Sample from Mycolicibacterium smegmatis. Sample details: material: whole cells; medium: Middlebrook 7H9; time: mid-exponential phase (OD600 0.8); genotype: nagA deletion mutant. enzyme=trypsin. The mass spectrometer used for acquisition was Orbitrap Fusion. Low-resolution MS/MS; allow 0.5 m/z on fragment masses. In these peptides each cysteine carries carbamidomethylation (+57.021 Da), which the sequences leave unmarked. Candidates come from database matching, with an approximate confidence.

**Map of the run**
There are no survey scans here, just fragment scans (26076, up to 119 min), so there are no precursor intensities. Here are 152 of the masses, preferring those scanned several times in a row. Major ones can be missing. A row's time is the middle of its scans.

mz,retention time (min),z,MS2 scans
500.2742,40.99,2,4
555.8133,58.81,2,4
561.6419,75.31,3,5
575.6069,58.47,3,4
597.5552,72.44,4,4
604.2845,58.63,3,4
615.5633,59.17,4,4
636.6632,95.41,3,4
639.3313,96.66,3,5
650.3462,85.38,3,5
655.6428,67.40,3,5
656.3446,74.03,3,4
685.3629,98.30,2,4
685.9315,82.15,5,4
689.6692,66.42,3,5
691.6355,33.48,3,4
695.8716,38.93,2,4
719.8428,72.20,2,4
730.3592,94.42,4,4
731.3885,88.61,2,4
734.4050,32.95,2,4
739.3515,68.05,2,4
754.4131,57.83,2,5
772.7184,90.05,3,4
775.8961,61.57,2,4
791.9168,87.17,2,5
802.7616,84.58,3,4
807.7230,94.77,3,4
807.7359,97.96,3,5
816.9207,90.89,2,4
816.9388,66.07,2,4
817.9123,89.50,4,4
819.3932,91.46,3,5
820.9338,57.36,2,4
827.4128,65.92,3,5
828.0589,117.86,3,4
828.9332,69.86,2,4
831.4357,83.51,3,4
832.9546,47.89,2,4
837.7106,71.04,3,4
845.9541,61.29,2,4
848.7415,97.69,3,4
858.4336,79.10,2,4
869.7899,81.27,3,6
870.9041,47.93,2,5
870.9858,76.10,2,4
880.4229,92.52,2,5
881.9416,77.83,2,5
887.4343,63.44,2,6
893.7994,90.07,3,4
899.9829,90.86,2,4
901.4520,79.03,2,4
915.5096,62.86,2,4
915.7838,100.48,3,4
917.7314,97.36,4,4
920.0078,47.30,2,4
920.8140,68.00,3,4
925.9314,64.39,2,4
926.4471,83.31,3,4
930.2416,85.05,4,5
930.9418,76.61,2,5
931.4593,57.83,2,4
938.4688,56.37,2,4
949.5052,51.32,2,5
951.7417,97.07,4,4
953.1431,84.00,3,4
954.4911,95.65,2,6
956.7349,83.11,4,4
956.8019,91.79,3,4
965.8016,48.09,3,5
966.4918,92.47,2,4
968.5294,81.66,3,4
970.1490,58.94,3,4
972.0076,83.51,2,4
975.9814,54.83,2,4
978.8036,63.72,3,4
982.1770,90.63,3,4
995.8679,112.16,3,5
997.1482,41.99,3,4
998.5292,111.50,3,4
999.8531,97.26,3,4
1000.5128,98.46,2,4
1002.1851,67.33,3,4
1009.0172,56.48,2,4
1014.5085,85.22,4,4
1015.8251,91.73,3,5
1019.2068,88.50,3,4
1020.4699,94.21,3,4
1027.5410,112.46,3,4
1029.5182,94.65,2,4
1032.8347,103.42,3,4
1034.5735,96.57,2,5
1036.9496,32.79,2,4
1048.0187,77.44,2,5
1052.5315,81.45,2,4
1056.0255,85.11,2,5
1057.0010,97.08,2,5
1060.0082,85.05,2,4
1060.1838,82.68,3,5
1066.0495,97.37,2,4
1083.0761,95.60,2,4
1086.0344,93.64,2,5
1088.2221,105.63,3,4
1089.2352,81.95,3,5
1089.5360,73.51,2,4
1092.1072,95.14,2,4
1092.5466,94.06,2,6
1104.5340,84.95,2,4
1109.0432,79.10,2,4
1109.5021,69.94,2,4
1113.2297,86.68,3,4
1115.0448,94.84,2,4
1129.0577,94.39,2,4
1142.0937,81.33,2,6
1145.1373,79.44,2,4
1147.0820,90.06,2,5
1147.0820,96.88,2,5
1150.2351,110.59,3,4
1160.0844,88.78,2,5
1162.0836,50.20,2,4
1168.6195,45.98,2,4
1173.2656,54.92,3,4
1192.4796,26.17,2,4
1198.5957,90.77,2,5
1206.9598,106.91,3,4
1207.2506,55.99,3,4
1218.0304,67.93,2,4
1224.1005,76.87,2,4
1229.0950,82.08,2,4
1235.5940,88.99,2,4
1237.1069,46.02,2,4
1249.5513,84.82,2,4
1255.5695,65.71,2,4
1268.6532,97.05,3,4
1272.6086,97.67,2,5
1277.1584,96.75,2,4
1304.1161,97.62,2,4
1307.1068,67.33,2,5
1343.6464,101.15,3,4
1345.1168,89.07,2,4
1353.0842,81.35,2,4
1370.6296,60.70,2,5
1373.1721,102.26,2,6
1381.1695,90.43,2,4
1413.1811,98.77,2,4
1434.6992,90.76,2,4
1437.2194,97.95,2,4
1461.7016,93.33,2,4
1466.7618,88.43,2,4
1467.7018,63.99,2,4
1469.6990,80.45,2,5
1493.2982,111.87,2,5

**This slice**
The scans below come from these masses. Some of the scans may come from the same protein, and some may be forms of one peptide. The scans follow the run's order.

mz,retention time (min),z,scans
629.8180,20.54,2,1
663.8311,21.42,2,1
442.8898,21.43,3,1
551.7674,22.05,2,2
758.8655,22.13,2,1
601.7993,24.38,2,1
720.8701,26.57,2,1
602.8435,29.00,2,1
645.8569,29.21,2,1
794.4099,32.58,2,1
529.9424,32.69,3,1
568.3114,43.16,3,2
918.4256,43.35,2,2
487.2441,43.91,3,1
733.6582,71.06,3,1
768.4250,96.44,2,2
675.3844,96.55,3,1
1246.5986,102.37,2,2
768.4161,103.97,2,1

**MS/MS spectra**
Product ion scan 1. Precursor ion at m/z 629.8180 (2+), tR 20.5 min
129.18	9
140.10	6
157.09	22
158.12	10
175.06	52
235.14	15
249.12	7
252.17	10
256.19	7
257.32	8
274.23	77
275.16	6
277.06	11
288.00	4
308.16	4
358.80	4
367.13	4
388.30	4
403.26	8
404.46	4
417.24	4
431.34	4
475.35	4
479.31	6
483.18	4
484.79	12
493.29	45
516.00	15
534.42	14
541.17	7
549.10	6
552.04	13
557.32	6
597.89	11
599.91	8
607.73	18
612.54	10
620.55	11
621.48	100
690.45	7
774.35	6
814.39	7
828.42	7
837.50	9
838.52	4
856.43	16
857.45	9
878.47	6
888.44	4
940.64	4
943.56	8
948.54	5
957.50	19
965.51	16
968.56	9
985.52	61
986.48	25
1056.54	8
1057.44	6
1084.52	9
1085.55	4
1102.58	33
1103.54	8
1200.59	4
Peak labels: 175.06 is y1+, 274.23 is y2+, 403.26 is y3+, 690.45 is y6+, 837.50 is y7+, 965.51 is y8+, 483.18 is y8++, 1102.58 is y9+, 552.04 is y9++, 856.43 is b7+, 985.52 is b8+, 493.29 is b8++, 1084.52 is b9+, 157.09 is y1-H2O+, 256.19 is y2-H2O+, 948.54 is y8-NH3+, 277.06 is b2-NH3+, 129.18 is a1+, 828.42 is a7+, 957.50 is a8+, 1056.54 is a9+, 857.45 is b7+ isotope, 986.48 is b8+ isotope, 1103.54 is y9+ isotope
Likeliest peptide: RHQFTGEEVR
How sure: 99%
From: 4-hydroxy-2-oxovalerate aldolase 2 (bphI-2, A0R4S6)

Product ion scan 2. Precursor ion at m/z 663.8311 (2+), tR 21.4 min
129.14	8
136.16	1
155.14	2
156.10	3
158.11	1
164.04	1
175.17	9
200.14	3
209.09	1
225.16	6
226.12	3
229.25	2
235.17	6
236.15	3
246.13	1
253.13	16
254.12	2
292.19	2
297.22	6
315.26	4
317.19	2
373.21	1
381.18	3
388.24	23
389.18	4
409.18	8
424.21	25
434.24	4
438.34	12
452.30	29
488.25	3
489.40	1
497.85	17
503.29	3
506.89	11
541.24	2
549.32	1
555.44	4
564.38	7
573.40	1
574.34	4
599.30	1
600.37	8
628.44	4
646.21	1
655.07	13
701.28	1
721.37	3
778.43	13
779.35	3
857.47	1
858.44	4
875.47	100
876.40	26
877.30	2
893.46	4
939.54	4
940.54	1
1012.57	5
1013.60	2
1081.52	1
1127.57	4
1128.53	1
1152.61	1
Peak labels: 175.17 is y1+, 317.19 is y3+, 388.24 is y4+, 503.29 is y5+, 574.34 is y6+, 721.37 is y7+, 778.43 is y8+, 875.47 is y9+, 438.34 is y9++, 1012.57 is y10+, 506.89 is y10++, 1127.57 is y11+, 564.38 is y11++, 628.44 is y12++, 200.14 is b2+, 315.26 is b3+, 452.30 is b4+, 549.32 is b5+, 939.54 is b9+, 1081.52 is b11+, 1152.61 is b12+, 858.44 is y9-NH3+, 497.85 is y10-H2O++, 555.44 is y11-H2O++, 297.22 is b3-H2O+, 434.24 is b4-H2O+, 424.21 is a4+, 655.07 is prec-H2O++, 389.18 is y4+ isotope, 779.35 is y8+ isotope, 876.40 is y9+ isotope, 940.54 is b9+ isotope, 1013.60 is y10+ isotope, 1128.53 is y11+ isotope
Likeliest peptide: AKDHPGFADAAAR
How sure: 99%
From: Galactofuranosyltransferase GlfT2 (glfT2, A0R628)

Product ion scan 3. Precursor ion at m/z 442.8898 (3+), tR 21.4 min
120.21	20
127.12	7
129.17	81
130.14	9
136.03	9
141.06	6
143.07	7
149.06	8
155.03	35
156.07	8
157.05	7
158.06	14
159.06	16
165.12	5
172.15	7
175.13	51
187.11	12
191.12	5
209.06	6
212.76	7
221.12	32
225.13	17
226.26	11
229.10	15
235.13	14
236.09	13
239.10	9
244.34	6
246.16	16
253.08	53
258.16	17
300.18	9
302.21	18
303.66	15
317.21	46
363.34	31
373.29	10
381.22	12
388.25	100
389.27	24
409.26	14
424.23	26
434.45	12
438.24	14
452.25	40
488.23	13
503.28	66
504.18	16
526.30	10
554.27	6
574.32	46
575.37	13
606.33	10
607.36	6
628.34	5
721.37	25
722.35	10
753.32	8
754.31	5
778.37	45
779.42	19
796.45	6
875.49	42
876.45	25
The same neutral mass as scan 2, at another charge and at about the same time. Recurring here: that scan's y4+, y5+, y6+, y7+, y8+, y9+, y9++ and y12++.
Peak labels: 175.13 is y1+, 246.16 is y2+, 317.21 is y3+, 388.25 is y4+, 503.28 is y5+, 574.32 is y6+, 721.37 is y7+, 778.37 is y8+, 875.49 is y9+, 438.24 is y9++, 628.34 is y12++, 452.25 is b4+, 606.33 is b6+, 303.66 is b6++, 753.32 is b7+, 300.18 is y3-NH3+, 172.15 is a2+, 424.23 is a4+, 158.06 is y1-NH3+ or b3++, 120.21 is imm(F), 389.27 is y4+ isotope, 504.18 is y5+ isotope, 575.37 is y6+ isotope, 722.35 is y7+ isotope, 754.31 is b7+ isotope, 779.42 is y8+ isotope, 876.45 is y9+ isotope
Likeliest peptide: AKDHPGFADAAAR
How sure: 99%
From: Galactofuranosyltransferase GlfT2 (glfT2, A0R628)

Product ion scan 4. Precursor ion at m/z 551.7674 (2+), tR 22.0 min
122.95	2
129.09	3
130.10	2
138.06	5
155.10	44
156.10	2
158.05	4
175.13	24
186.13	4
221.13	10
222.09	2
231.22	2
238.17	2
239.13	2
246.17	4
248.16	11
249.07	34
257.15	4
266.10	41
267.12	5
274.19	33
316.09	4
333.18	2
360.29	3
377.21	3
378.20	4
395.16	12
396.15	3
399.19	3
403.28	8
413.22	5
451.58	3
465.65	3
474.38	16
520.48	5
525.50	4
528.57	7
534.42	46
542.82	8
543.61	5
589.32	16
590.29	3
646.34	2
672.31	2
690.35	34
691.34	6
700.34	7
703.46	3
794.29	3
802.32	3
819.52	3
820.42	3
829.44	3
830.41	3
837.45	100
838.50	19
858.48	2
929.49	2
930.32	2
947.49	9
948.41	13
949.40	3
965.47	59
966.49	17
Against scan 1, the neutral mass is about 156.10 Da lighter. Recurring here: that scan's y1+, y2+, y3+, y6+, y7+ and y8+. Moved by the same mass: that scan's b7+ to 700.34 (b6+ here), b8+ to 829.44 (b7+ here).
Peak labels: 175.13 is y1+, 274.19 is y2+, 403.28 is y3+, 589.32 is y5+, 690.35 is y6+, 837.45 is y7+, 965.47 is y8+, 266.10 is b2+, 413.22 is b3+, 700.34 is b6+, 829.44 is b7+, 158.05 is y1-NH3+, 257.15 is y2-NH3+, 820.42 is y7-NH3+, 947.49 is y8-H2O+, 948.41 is y8-NH3+, 474.38 is y8-H2O++, 248.16 is b2-H2O+, 249.07 is b2-NH3+, 395.16 is b3-H2O+, 238.17 is a2+, 542.82 is prec-H2O++, 590.29 is y5+ isotope, 691.34 is y6+ isotope, 838.50 is y7+ isotope, 949.40 is y8-NH3+ isotope, 966.49 is y8+ isotope
Likeliest peptide: HQFTGEEVR
How sure: 99%
From: 4-hydroxy-2-oxovalerate aldolase 2 (bphI-2, A0R4S6)

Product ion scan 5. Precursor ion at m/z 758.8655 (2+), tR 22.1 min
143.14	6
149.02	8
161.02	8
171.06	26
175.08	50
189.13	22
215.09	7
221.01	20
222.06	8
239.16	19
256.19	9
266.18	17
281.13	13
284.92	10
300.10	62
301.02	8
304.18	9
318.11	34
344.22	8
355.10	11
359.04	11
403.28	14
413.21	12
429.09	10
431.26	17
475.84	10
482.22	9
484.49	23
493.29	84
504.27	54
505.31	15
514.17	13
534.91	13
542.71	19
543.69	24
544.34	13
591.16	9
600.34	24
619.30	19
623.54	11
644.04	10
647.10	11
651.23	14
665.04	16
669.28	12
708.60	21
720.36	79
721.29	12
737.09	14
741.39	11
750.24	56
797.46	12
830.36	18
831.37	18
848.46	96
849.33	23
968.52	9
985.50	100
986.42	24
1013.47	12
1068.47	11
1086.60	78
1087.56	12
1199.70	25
Peak labels: 175.08 is y1+, 304.18 is y2+, 403.28 is y3+, 504.27 is y4+, 619.30 is y5+, 720.36 is y6+, 848.46 is y7+, 985.50 is y8+, 493.29 is y8++, 1086.60 is y9+, 543.69 is y9++, 1199.70 is y10+, 600.34 is y10++, 665.04 is y11++, 708.60 is y12++, 189.13 is b2+, 318.11 is b3+, 431.26 is b4+, 669.28 is b6+, 797.46 is b7+, 1013.47 is b9+, 1068.47 is y9-H2O+, 171.06 is b2-H2O+, 300.10 is b3-H2O+, 413.21 is b4-H2O+, 514.17 is b5-H2O+, 651.23 is b6-H2O+, 161.02 is a2+, 750.24 is prec-H2O++, 505.31 is y4+ isotope, 721.29 is y6+ isotope, 849.33 is y7+ isotope, 986.42 is y8+ isotope, 1087.56 is y9+ isotope
Likeliest peptide: TSELTHQTDTVER
How sure: 99%
From: Phosphoribosylformylglycinamidine synthase subunit PurL (purL, I7GEW9)

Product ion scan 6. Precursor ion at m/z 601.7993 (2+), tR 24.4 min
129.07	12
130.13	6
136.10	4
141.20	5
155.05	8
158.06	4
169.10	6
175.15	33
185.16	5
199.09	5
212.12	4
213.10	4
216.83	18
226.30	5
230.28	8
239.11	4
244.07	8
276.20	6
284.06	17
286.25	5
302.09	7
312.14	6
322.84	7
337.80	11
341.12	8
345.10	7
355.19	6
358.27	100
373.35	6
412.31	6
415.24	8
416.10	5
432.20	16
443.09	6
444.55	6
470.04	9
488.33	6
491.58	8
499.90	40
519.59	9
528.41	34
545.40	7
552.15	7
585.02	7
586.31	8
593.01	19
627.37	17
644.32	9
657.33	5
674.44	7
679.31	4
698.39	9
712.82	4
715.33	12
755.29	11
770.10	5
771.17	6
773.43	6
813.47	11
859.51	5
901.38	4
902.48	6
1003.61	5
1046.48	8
Peak labels: 175.15 is y1+, 432.20 is y3+, 644.32 is y5+, 322.84 is y5++, 715.33 is y6+, 358.27 is y6++, 901.38 is y8+, 499.90 is y9++, 528.41 is y10++, 302.09 is b3+, 373.35 is b4+, 488.33 is b5+, 771.17 is b8+, 158.06 is y1-NH3+, 415.24 is y3-NH3+, 627.37 is y5-NH3+, 698.39 is y6-NH3+, 813.47 is y7-NH3+, 284.06 is b3-H2O+, 355.19 is b4-H2O+, 470.04 is b5-H2O+, 345.10 is a4+, 593.01 is prec-H2O++
Likeliest peptide: FGPADAPDTRR
How sure: 99%
From: Phosphoribosylformylglycinamidine synthase subunit PurL (purL, I7GEW9)

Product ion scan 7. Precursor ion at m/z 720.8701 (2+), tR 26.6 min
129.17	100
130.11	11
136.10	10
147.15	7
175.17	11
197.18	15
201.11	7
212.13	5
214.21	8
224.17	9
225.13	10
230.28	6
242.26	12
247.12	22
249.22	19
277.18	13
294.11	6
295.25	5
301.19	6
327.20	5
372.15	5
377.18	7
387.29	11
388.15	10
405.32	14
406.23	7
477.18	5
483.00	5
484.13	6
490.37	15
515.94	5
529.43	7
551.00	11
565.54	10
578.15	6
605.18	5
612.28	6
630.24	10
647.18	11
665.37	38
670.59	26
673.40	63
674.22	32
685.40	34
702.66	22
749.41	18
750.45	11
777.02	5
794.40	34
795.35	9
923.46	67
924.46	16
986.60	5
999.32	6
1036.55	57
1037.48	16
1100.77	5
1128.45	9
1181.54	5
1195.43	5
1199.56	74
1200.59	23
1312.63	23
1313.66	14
Peak labels: 175.17 is y1+, 477.18 is y4+, 665.37 is y6+, 794.40 is y7+, 923.46 is y8+, 1036.55 is y9+, 1199.56 is y10+, 1312.63 is y11+, 242.26 is b2+, 405.32 is b3+, 1181.54 is y10-H2O+, 224.17 is b2-H2O+, 225.13 is b2-NH3+, 387.29 is b3-H2O+, 214.21 is a2+, 377.18 is a3+, 490.37 is a4+, 136.10 is imm(Y), 795.35 is y7+ isotope, 924.46 is y8+ isotope, 1037.48 is y9+ isotope, 1200.59 is y10+ isotope, 1313.66 is y11+ isotope
Likeliest peptide: KLYIEESTTNSR
How sure: 99%
From: Galactofuranosyltransferase GlfT2 (glfT2, A0R628)

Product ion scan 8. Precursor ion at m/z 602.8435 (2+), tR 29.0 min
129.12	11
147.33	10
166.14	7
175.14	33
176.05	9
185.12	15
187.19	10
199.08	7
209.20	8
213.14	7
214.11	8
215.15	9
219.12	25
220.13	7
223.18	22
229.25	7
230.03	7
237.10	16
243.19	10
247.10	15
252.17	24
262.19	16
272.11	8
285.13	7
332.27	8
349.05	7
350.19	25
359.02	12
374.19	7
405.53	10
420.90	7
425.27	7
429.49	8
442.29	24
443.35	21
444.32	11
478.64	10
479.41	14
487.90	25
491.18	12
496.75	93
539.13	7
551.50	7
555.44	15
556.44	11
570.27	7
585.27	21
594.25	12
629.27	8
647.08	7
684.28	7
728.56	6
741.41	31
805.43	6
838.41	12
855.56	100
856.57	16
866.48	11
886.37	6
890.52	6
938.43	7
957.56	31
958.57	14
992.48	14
Peak labels: 175.14 is y1+, 442.29 is y4+, 555.44 is y5+, 684.28 is y6+, 741.41 is y7+, 855.56 is y8+, 992.48 is y9+, 496.75 is y9++, 213.14 is b2+, 350.19 is b3+, 425.27 is y4-NH3+, 838.41 is y8-NH3+, 332.27 is b3-H2O+, 185.12 is a2+, 856.57 is y8+ isotope
Likeliest peptide: LVHNGELPAVR
How sure: 99%
From: Excisionase/Xis, DNA-binding protein (MSMEI_0921, I7G2S1)

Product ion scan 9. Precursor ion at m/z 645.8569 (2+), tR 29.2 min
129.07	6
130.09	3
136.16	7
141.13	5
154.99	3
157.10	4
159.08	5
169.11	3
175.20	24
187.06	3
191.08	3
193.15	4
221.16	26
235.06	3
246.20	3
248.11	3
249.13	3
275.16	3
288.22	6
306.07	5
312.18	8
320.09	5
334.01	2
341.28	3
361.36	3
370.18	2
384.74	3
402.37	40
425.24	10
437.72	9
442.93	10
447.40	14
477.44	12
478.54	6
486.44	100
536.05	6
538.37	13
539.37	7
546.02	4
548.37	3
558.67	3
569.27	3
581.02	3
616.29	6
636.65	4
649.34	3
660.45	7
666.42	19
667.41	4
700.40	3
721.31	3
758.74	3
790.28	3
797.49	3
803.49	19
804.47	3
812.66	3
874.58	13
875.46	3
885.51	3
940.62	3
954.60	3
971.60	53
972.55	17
Peak labels: 175.20 is y1+, 312.18 is y2+, 425.24 is y3+, 538.37 is y4+, 666.42 is y5+, 803.49 is y6+, 402.37 is y6++, 874.58 is y7+, 437.72 is y7++, 971.60 is y8+, 486.44 is y8++, 221.16 is b2+, 320.09 is b3+, 157.10 is y1-H2O+, 954.60 is y8-NH3+, 193.15 is a2+, 667.41 is y5+ isotope, 804.47 is y6+ isotope, 875.46 is y7+ isotope, 972.55 is y8+ isotope
Likeliest peptide: YGVPAHQLLHR
How sure: 99%
From: 4-hydroxy-2-oxovalerate aldolase 2 (bphI-2, A0R4S6)

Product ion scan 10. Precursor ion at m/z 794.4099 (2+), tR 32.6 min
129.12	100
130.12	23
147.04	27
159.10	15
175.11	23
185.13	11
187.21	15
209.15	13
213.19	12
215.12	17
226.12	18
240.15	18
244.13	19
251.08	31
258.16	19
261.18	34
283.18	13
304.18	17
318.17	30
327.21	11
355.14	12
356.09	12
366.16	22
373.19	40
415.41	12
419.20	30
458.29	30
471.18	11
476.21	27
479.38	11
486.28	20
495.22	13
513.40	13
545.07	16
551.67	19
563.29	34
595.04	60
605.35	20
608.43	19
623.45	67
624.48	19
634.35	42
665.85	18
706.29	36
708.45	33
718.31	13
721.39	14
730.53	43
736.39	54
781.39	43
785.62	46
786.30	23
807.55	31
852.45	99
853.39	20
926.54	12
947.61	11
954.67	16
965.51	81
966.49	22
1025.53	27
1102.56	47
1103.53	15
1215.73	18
Peak labels: 147.04 is y1+, 261.18 is y2+, 318.17 is y3+, 419.20 is y4+, 476.21 is y5+, 563.29 is y6+, 634.35 is y7+, 781.39 is y8+, 852.45 is y9+, 965.51 is y10+, 1102.56 is y11+, 1215.73 is y12+, 608.43 is y12++, 665.85 is y13++, 730.53 is y14++, 258.16 is b2+, 373.19 is b3+, 486.28 is b4+, 623.45 is b5+, 736.39 is b6+, 807.55 is b7+, 1025.53 is b9+, 513.40 is b9++, 129.12 is y1-H2O+, 244.13 is y2-NH3+, 240.15 is b2-H2O+, 355.14 is b3-H2O+, 605.35 is b5-H2O+, 718.31 is b6-H2O+, 708.45 is a6+, 926.54 is a8+, 721.39 is b14++ or y14-H2O++, 785.62 is prec-H2O++, 624.48 is b5+ isotope, 853.39 is y9+ isotope, 966.49 is y10+ isotope, 1103.53 is y11+ isotope
Likeliest peptide: KEDLHLAFASGTGNK
How sure: 99%
From: Phosphoribosylformylglycinamidine synthase subunit PurL (purL, I7GEW9)

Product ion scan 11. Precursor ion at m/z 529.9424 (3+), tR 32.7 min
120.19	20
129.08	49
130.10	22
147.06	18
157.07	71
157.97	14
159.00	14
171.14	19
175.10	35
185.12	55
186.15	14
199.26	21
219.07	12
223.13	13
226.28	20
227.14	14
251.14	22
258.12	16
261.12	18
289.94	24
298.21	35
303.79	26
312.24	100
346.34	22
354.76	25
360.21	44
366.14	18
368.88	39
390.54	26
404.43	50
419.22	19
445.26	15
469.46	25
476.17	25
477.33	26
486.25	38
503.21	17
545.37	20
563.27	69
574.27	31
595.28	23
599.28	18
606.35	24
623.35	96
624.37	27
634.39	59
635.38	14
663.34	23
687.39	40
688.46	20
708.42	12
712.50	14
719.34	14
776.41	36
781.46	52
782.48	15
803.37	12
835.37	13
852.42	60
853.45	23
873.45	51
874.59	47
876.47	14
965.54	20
Same neutral mass as scan 10, in a different charge state and at about the same time. Shared peaks include that scan's y2+, y4+, y5+, y6+, y7+, y8+, y9+ and y10+.
Peak labels: 147.06 is y1+, 261.12 is y2+, 419.22 is y4+, 476.17 is y5+, 563.27 is y6+, 634.39 is y7+, 781.46 is y8+, 852.42 is y9+, 965.54 is y10+, 258.12 is b2+, 486.25 is b4+, 623.35 is b5+, 312.24 is b5++, 368.88 is b6++, 404.43 is b7++, 129.08 is y1-H2O+, 835.37 is y9-NH3+, 719.34 is b6-NH3+, 712.50 is b14-H2O++, 595.28 is a5+, 708.42 is a6+, 120.19 is imm(F), 624.37 is b5+ isotope, 635.38 is y7+ isotope, 782.48 is y8+ isotope, 853.45 is y9+ isotope
Likeliest peptide: KEDLHLAFASGTGNK
How sure: 99%
From: Phosphoribosylformylglycinamidine synthase subunit PurL (purL, I7GEW9)

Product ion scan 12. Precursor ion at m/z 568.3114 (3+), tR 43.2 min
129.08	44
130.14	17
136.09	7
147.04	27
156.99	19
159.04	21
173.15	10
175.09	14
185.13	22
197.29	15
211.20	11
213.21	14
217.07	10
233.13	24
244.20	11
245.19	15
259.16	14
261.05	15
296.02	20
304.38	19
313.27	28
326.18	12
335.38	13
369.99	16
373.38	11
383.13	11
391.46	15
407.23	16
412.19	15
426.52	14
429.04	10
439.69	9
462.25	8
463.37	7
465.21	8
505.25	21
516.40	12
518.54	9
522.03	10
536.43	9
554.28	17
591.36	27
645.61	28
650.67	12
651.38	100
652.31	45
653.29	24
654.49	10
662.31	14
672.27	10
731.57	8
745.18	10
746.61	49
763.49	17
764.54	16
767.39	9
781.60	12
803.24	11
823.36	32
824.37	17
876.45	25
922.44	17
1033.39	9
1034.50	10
Peak labels: 147.04 is y1+, 407.23 is y3+, 651.38 is y5+, 326.18 is y5++, 823.36 is y7+, 412.19 is y7++, 922.44 is y8+, 781.60 is b7+, 391.46 is b7++, 259.16 is y2-NH3+, 129.08 is y1-H2O+ or b2++, 554.28 is y4+ or b5+, 652.31 is y5+ isotope, 824.37 is y7+ isotope
Likeliest peptide: KKLPSVQVGDPFMEK
How sure: 99%
From: Phosphoribosylformylglycinamidine synthase subunit PurL (purL, I7GEW9)

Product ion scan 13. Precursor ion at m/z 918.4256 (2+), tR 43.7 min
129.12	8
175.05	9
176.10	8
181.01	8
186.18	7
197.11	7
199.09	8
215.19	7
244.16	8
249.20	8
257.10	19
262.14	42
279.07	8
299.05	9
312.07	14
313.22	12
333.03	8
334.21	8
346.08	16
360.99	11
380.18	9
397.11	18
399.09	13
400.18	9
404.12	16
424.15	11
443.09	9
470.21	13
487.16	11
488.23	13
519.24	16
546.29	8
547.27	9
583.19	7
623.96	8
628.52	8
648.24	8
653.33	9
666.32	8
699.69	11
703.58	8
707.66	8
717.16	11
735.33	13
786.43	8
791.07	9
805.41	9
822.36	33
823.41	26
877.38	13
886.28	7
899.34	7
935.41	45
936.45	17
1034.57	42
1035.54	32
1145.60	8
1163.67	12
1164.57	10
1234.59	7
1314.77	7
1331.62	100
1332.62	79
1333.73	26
Peak labels: 175.05 is y1+, 519.24 is y4+, 648.24 is y5+, 735.33 is y6+, 822.36 is y7+, 935.41 is y8+, 1034.57 is y9+, 1163.67 is y10+, 1234.59 is y11+, 1331.62 is y12+, 666.32 is y12++, 257.10 is b3+, 404.12 is b4+, 805.41 is y7-NH3+, 1145.60 is y10-H2O+, 487.16 is b5-H2O+, 488.23 is b5-NH3+, 936.45 is y8+ isotope, 1035.54 is y9+ isotope, 1164.57 is y10+ isotope, 1332.62 is y12+ isotope
Likeliest peptide: AANM(+15.99)TPAEVLSSESQER
How sure: 99%
From: Phosphoribosylformylglycinamidine synthase subunit PurL (purL, I7GEW9)

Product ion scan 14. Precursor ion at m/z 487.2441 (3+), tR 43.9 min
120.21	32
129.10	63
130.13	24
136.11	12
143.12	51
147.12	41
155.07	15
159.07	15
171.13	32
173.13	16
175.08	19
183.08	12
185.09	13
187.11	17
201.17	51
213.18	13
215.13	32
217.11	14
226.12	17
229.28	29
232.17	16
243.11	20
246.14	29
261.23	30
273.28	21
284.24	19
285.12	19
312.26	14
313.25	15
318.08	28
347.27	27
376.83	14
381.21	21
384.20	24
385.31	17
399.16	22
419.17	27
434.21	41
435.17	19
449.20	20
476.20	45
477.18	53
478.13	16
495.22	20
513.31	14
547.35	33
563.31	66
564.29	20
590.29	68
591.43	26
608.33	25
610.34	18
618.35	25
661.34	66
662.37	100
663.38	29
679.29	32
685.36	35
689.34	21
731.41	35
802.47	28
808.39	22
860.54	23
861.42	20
Compared with scan 10, the neutral mass is about 128.09 Da lighter. The peaks in common include that scan's y1+, y2+, y3+, y4+, y5+ and y6+. Moved by the same mass, divided by the ion's charge: scan 10's b5+ to 495.22 (b4+ here), b7+ to 679.29 (b6+ here), b9++ to 449.20 (b8++ here).
Peak labels: 147.12 is y1+, 261.23 is y2+, 318.08 is y3+, 419.17 is y4+, 476.20 is y5+, 563.31 is y6+, 495.22 is b4+, 679.29 is b6+, 449.20 is b8++, 129.10 is y1-H2O+, 243.11 is y2-H2O+, 477.18 is b4-H2O+, 590.29 is b5-H2O+, 661.34 is b6-H2O+, 808.39 is b7-H2O+, 217.11 is a2+, 608.33 is b5+ or y12++, 120.21 is imm(F), 478.13 is b4-H2O+ isotope, 564.29 is y6+ isotope, 591.43 is b5-H2O+ isotope
Likeliest peptide: EDLHLAFASGTGNK
How sure: 99%
From: Phosphoribosylformylglycinamidine synthase subunit PurL (purL, I7GEW9)

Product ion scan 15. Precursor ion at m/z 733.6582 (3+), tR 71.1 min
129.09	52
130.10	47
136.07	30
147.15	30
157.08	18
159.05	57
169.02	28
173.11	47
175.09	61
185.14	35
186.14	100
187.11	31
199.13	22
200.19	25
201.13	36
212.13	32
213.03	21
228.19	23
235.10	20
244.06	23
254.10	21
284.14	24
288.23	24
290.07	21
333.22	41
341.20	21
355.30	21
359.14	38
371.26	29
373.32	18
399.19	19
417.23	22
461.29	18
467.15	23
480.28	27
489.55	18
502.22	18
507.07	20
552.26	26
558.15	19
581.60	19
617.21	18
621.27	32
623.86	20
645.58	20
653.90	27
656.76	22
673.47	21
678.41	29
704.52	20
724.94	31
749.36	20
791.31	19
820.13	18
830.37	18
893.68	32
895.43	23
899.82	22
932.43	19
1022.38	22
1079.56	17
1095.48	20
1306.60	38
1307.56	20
Peak labels: 147.15 is y1+, 480.28 is y4+, 895.43 is y7+, 1095.48 is y9+, 1306.60 is y11+, 653.90 is y11++, 724.94 is y13++, 186.14 is b2+, 333.22 is b3+, 129.09 is y1-H2O+, 200.19 is y2-H2O+, 201.13 is y2-NH3+, 169.02 is b2-NH3+, 617.21 is y5+ or y16-H2O+++, 136.07 is imm(Y), 159.05 is imm(W), 1307.56 is y11+ isotope
Likeliest peptide: ANFMWTAAPNAEYDHDFAK
How sure: 99%
From: Galactofuranosyltransferase GlfT2 (glfT2, A0R628)

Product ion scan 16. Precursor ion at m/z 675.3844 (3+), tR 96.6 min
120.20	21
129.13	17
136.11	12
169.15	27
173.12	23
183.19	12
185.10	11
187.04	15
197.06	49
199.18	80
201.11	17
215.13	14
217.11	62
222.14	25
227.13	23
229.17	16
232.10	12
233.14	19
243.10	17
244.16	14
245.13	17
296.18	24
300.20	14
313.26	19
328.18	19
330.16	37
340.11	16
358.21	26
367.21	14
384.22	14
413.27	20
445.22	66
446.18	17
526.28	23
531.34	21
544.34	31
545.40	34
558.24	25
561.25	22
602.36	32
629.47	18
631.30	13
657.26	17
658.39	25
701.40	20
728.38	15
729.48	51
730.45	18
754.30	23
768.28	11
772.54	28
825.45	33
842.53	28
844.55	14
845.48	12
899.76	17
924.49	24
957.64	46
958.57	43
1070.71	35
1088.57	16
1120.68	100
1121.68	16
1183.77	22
Peak labels: 545.40 is y4+, 658.39 is y5+, 729.48 is y6+, 842.53 is y7+, 957.64 is y8+, 1070.71 is y9+, 1183.77 is y10+, 899.76 is y16++, 227.13 is b2+, 199.18 is a2+, 313.26 is a4+, 730.45 is y6+ isotope
Likeliest peptide: LIGGQEDQLIDIALEIKR
How sure: 90%
From: 4-hydroxy-2-oxovalerate aldolase 2 (bphI-2, A0R4S6)

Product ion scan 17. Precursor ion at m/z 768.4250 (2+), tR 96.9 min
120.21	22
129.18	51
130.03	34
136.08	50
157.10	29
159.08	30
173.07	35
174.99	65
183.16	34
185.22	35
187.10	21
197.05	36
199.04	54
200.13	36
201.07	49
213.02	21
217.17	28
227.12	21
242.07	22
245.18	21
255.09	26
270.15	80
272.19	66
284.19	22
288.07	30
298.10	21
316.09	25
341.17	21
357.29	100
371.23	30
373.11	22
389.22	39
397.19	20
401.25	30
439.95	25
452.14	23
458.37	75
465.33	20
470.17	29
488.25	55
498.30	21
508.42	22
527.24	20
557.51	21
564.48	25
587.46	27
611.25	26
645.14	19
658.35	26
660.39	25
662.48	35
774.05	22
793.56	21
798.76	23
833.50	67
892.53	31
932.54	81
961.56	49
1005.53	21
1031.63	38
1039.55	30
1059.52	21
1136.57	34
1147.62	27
Peak labels: 174.99 is y1+, 401.25 is y3+, 488.25 is y4+, 662.48 is y6+, 961.56 is y9+, 1147.62 is y10+, 389.22 is b4+, 157.10 is y1-H2O+, 371.23 is b4-H2O+, 270.15 is b3-H2O+ or y2-H2O+, 288.07 is b3+ or y2+, 159.08 is imm(W)
Likeliest peptide: TSVTWSLVSSSLLR
How sure: 95%
From: Cyclase/dehydrase (MSMEG_4251, A0R040)

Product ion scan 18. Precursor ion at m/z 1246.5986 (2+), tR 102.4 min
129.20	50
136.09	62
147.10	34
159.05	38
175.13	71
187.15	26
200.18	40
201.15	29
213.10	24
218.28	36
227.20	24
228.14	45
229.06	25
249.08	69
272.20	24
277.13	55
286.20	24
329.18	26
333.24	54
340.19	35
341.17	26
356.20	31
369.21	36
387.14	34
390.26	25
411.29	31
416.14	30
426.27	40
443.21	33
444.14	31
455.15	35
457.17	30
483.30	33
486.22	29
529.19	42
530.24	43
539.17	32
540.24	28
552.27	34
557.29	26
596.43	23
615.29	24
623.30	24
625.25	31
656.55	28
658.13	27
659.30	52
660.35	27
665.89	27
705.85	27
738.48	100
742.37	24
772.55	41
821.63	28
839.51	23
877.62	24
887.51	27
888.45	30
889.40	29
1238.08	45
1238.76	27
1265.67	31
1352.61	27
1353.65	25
Peak labels: 175.13 is y1+, 329.18 is y3+, 530.24 is y6+, 659.30 is y7+, 888.45 is y10+, 1265.67 is y13+, 1352.61 is y14+, 159.05 is b2+, 272.20 is b3+, 387.14 is b4+, 557.29 is b6+, 426.27 is b5-H2O+, 539.17 is b6-H2O+, 596.43 is b7-H2O+, 839.51 is b10-H2O+, 742.37 is a9+, 369.21 is b4-H2O+ or y4-NH3+, 660.35 is y7+ isotope, 1353.65 is y14+ isotope
Likeliest peptide: TGLDGIGGVSVLASETFGGDEGSGPGR
How sure: 90%
From: Phosphoribosylformylglycinamidine synthase subunit PurL (purL, I7GEW9)

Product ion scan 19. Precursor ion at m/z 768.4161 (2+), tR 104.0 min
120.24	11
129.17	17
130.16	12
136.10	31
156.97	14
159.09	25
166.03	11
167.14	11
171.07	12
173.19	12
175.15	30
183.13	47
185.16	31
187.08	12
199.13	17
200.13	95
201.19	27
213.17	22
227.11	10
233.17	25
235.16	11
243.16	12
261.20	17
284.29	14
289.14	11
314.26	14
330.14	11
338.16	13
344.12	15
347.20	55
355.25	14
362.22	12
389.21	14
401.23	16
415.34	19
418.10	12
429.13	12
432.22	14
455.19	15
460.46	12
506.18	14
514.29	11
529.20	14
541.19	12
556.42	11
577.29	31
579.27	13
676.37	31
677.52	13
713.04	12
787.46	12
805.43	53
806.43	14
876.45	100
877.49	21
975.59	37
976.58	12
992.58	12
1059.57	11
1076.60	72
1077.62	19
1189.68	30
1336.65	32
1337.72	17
Peak labels: 175.15 is y1+, 506.18 is y4+, 577.29 is y5+, 676.37 is y6+, 805.43 is y7+, 876.45 is y8+, 975.59 is y9+, 1076.60 is y10+, 1189.68 is y11+, 1336.65 is y12+, 200.13 is b2+, 347.20 is b3+, 289.14 is y2-NH3+, 401.23 is y3-H2O+, 787.46 is y7-H2O+, 1059.57 is y10-NH3+, 183.13 is b2-NH3+, 330.14 is b3-NH3+, 432.22 is a4+, 120.24 is imm(F), 677.52 is y6+ isotope, 806.43 is y7+ isotope, 877.49 is y8+ isotope, 976.58 is y9+ isotope, 1077.62 is y10+ isotope, 1337.72 is y12+ isotope
Likeliest peptide: AQFLTVAEVASLMR
How sure: 99%
From: Excisionase/Xis, DNA-binding protein (MSMEI_0921, I7G2S1)

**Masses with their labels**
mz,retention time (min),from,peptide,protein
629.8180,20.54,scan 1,RHQFTGEEVR,bphI-2
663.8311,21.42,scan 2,AKDHPGFADAAAR,glfT2
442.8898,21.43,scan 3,AKDHPGFADAAAR,glfT2
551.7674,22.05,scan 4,HQFTGEEVR,bphI-2
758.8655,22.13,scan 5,TSELTHQTDTVER,purL
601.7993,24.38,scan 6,FGPADAPDTRR,purL
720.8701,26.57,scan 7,KLYIEESTTNSR,glfT2
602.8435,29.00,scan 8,LVHNGELPAVR,"Excisionase/Xis, DNA-binding protein (I7G2S1)"
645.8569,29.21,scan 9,YGVPAHQLLHR,bphI-2
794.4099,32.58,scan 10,KEDLHLAFASGTGNK,purL
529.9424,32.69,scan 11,KEDLHLAFASGTGNK,purL
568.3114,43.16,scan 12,KKLPSVQVGDPFMEK,purL
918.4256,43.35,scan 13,AANM(+15.99)TPAEVLSSESQER,purL
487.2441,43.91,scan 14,EDLHLAFASGTGNK,purL
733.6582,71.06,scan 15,ANFMWTAAPNAEYDHDFAK,glfT2
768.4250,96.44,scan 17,TSVTWSLVSSSLLR,Cyclase/dehydrase (A0R040)
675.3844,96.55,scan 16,LIGGQEDQLIDIALEIKR,bphI-2
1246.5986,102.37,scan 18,TGLDGIGGVSVLASETFGGDEGSGPGR,purL
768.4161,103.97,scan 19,AQFLTVAEVASLMR,"Excisionase/Xis, DNA-binding protein (I7G2S1)"

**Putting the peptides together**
- Scans 1, 4, 9 and 16: 4 peptides of 4-hydroxy-2-oxovalerate aldolase 2 (bphI-2, A0R4S6). These scans cover residues 27-36, 308-318 and 324-341 of its 349 residues.
- Scans 2, 3, 7 and 15: 3 peptides of Galactofuranosyltransferase GlfT2 (glfT2, A0R628). These scans cover residues 36-47, 216-228 and 316-334 of its 646 residues.
- Scans 5, 6, 10, 11, 12, 13, 14 and 18: 7 peptides of Phosphoribosylformylglycinamidine synthase subunit PurL (purL, I7GEW9). These scans cover residues 2-14, 151-161, 208-222, 230-271 and 323-339 of its 765 residues.
- Scans 8 and 19: 2 peptides of Excisionase/Xis, DNA-binding protein (MSMEI_0921, I7G2S1). These scans cover residues 19-32 and 41-51 of its 75 residues.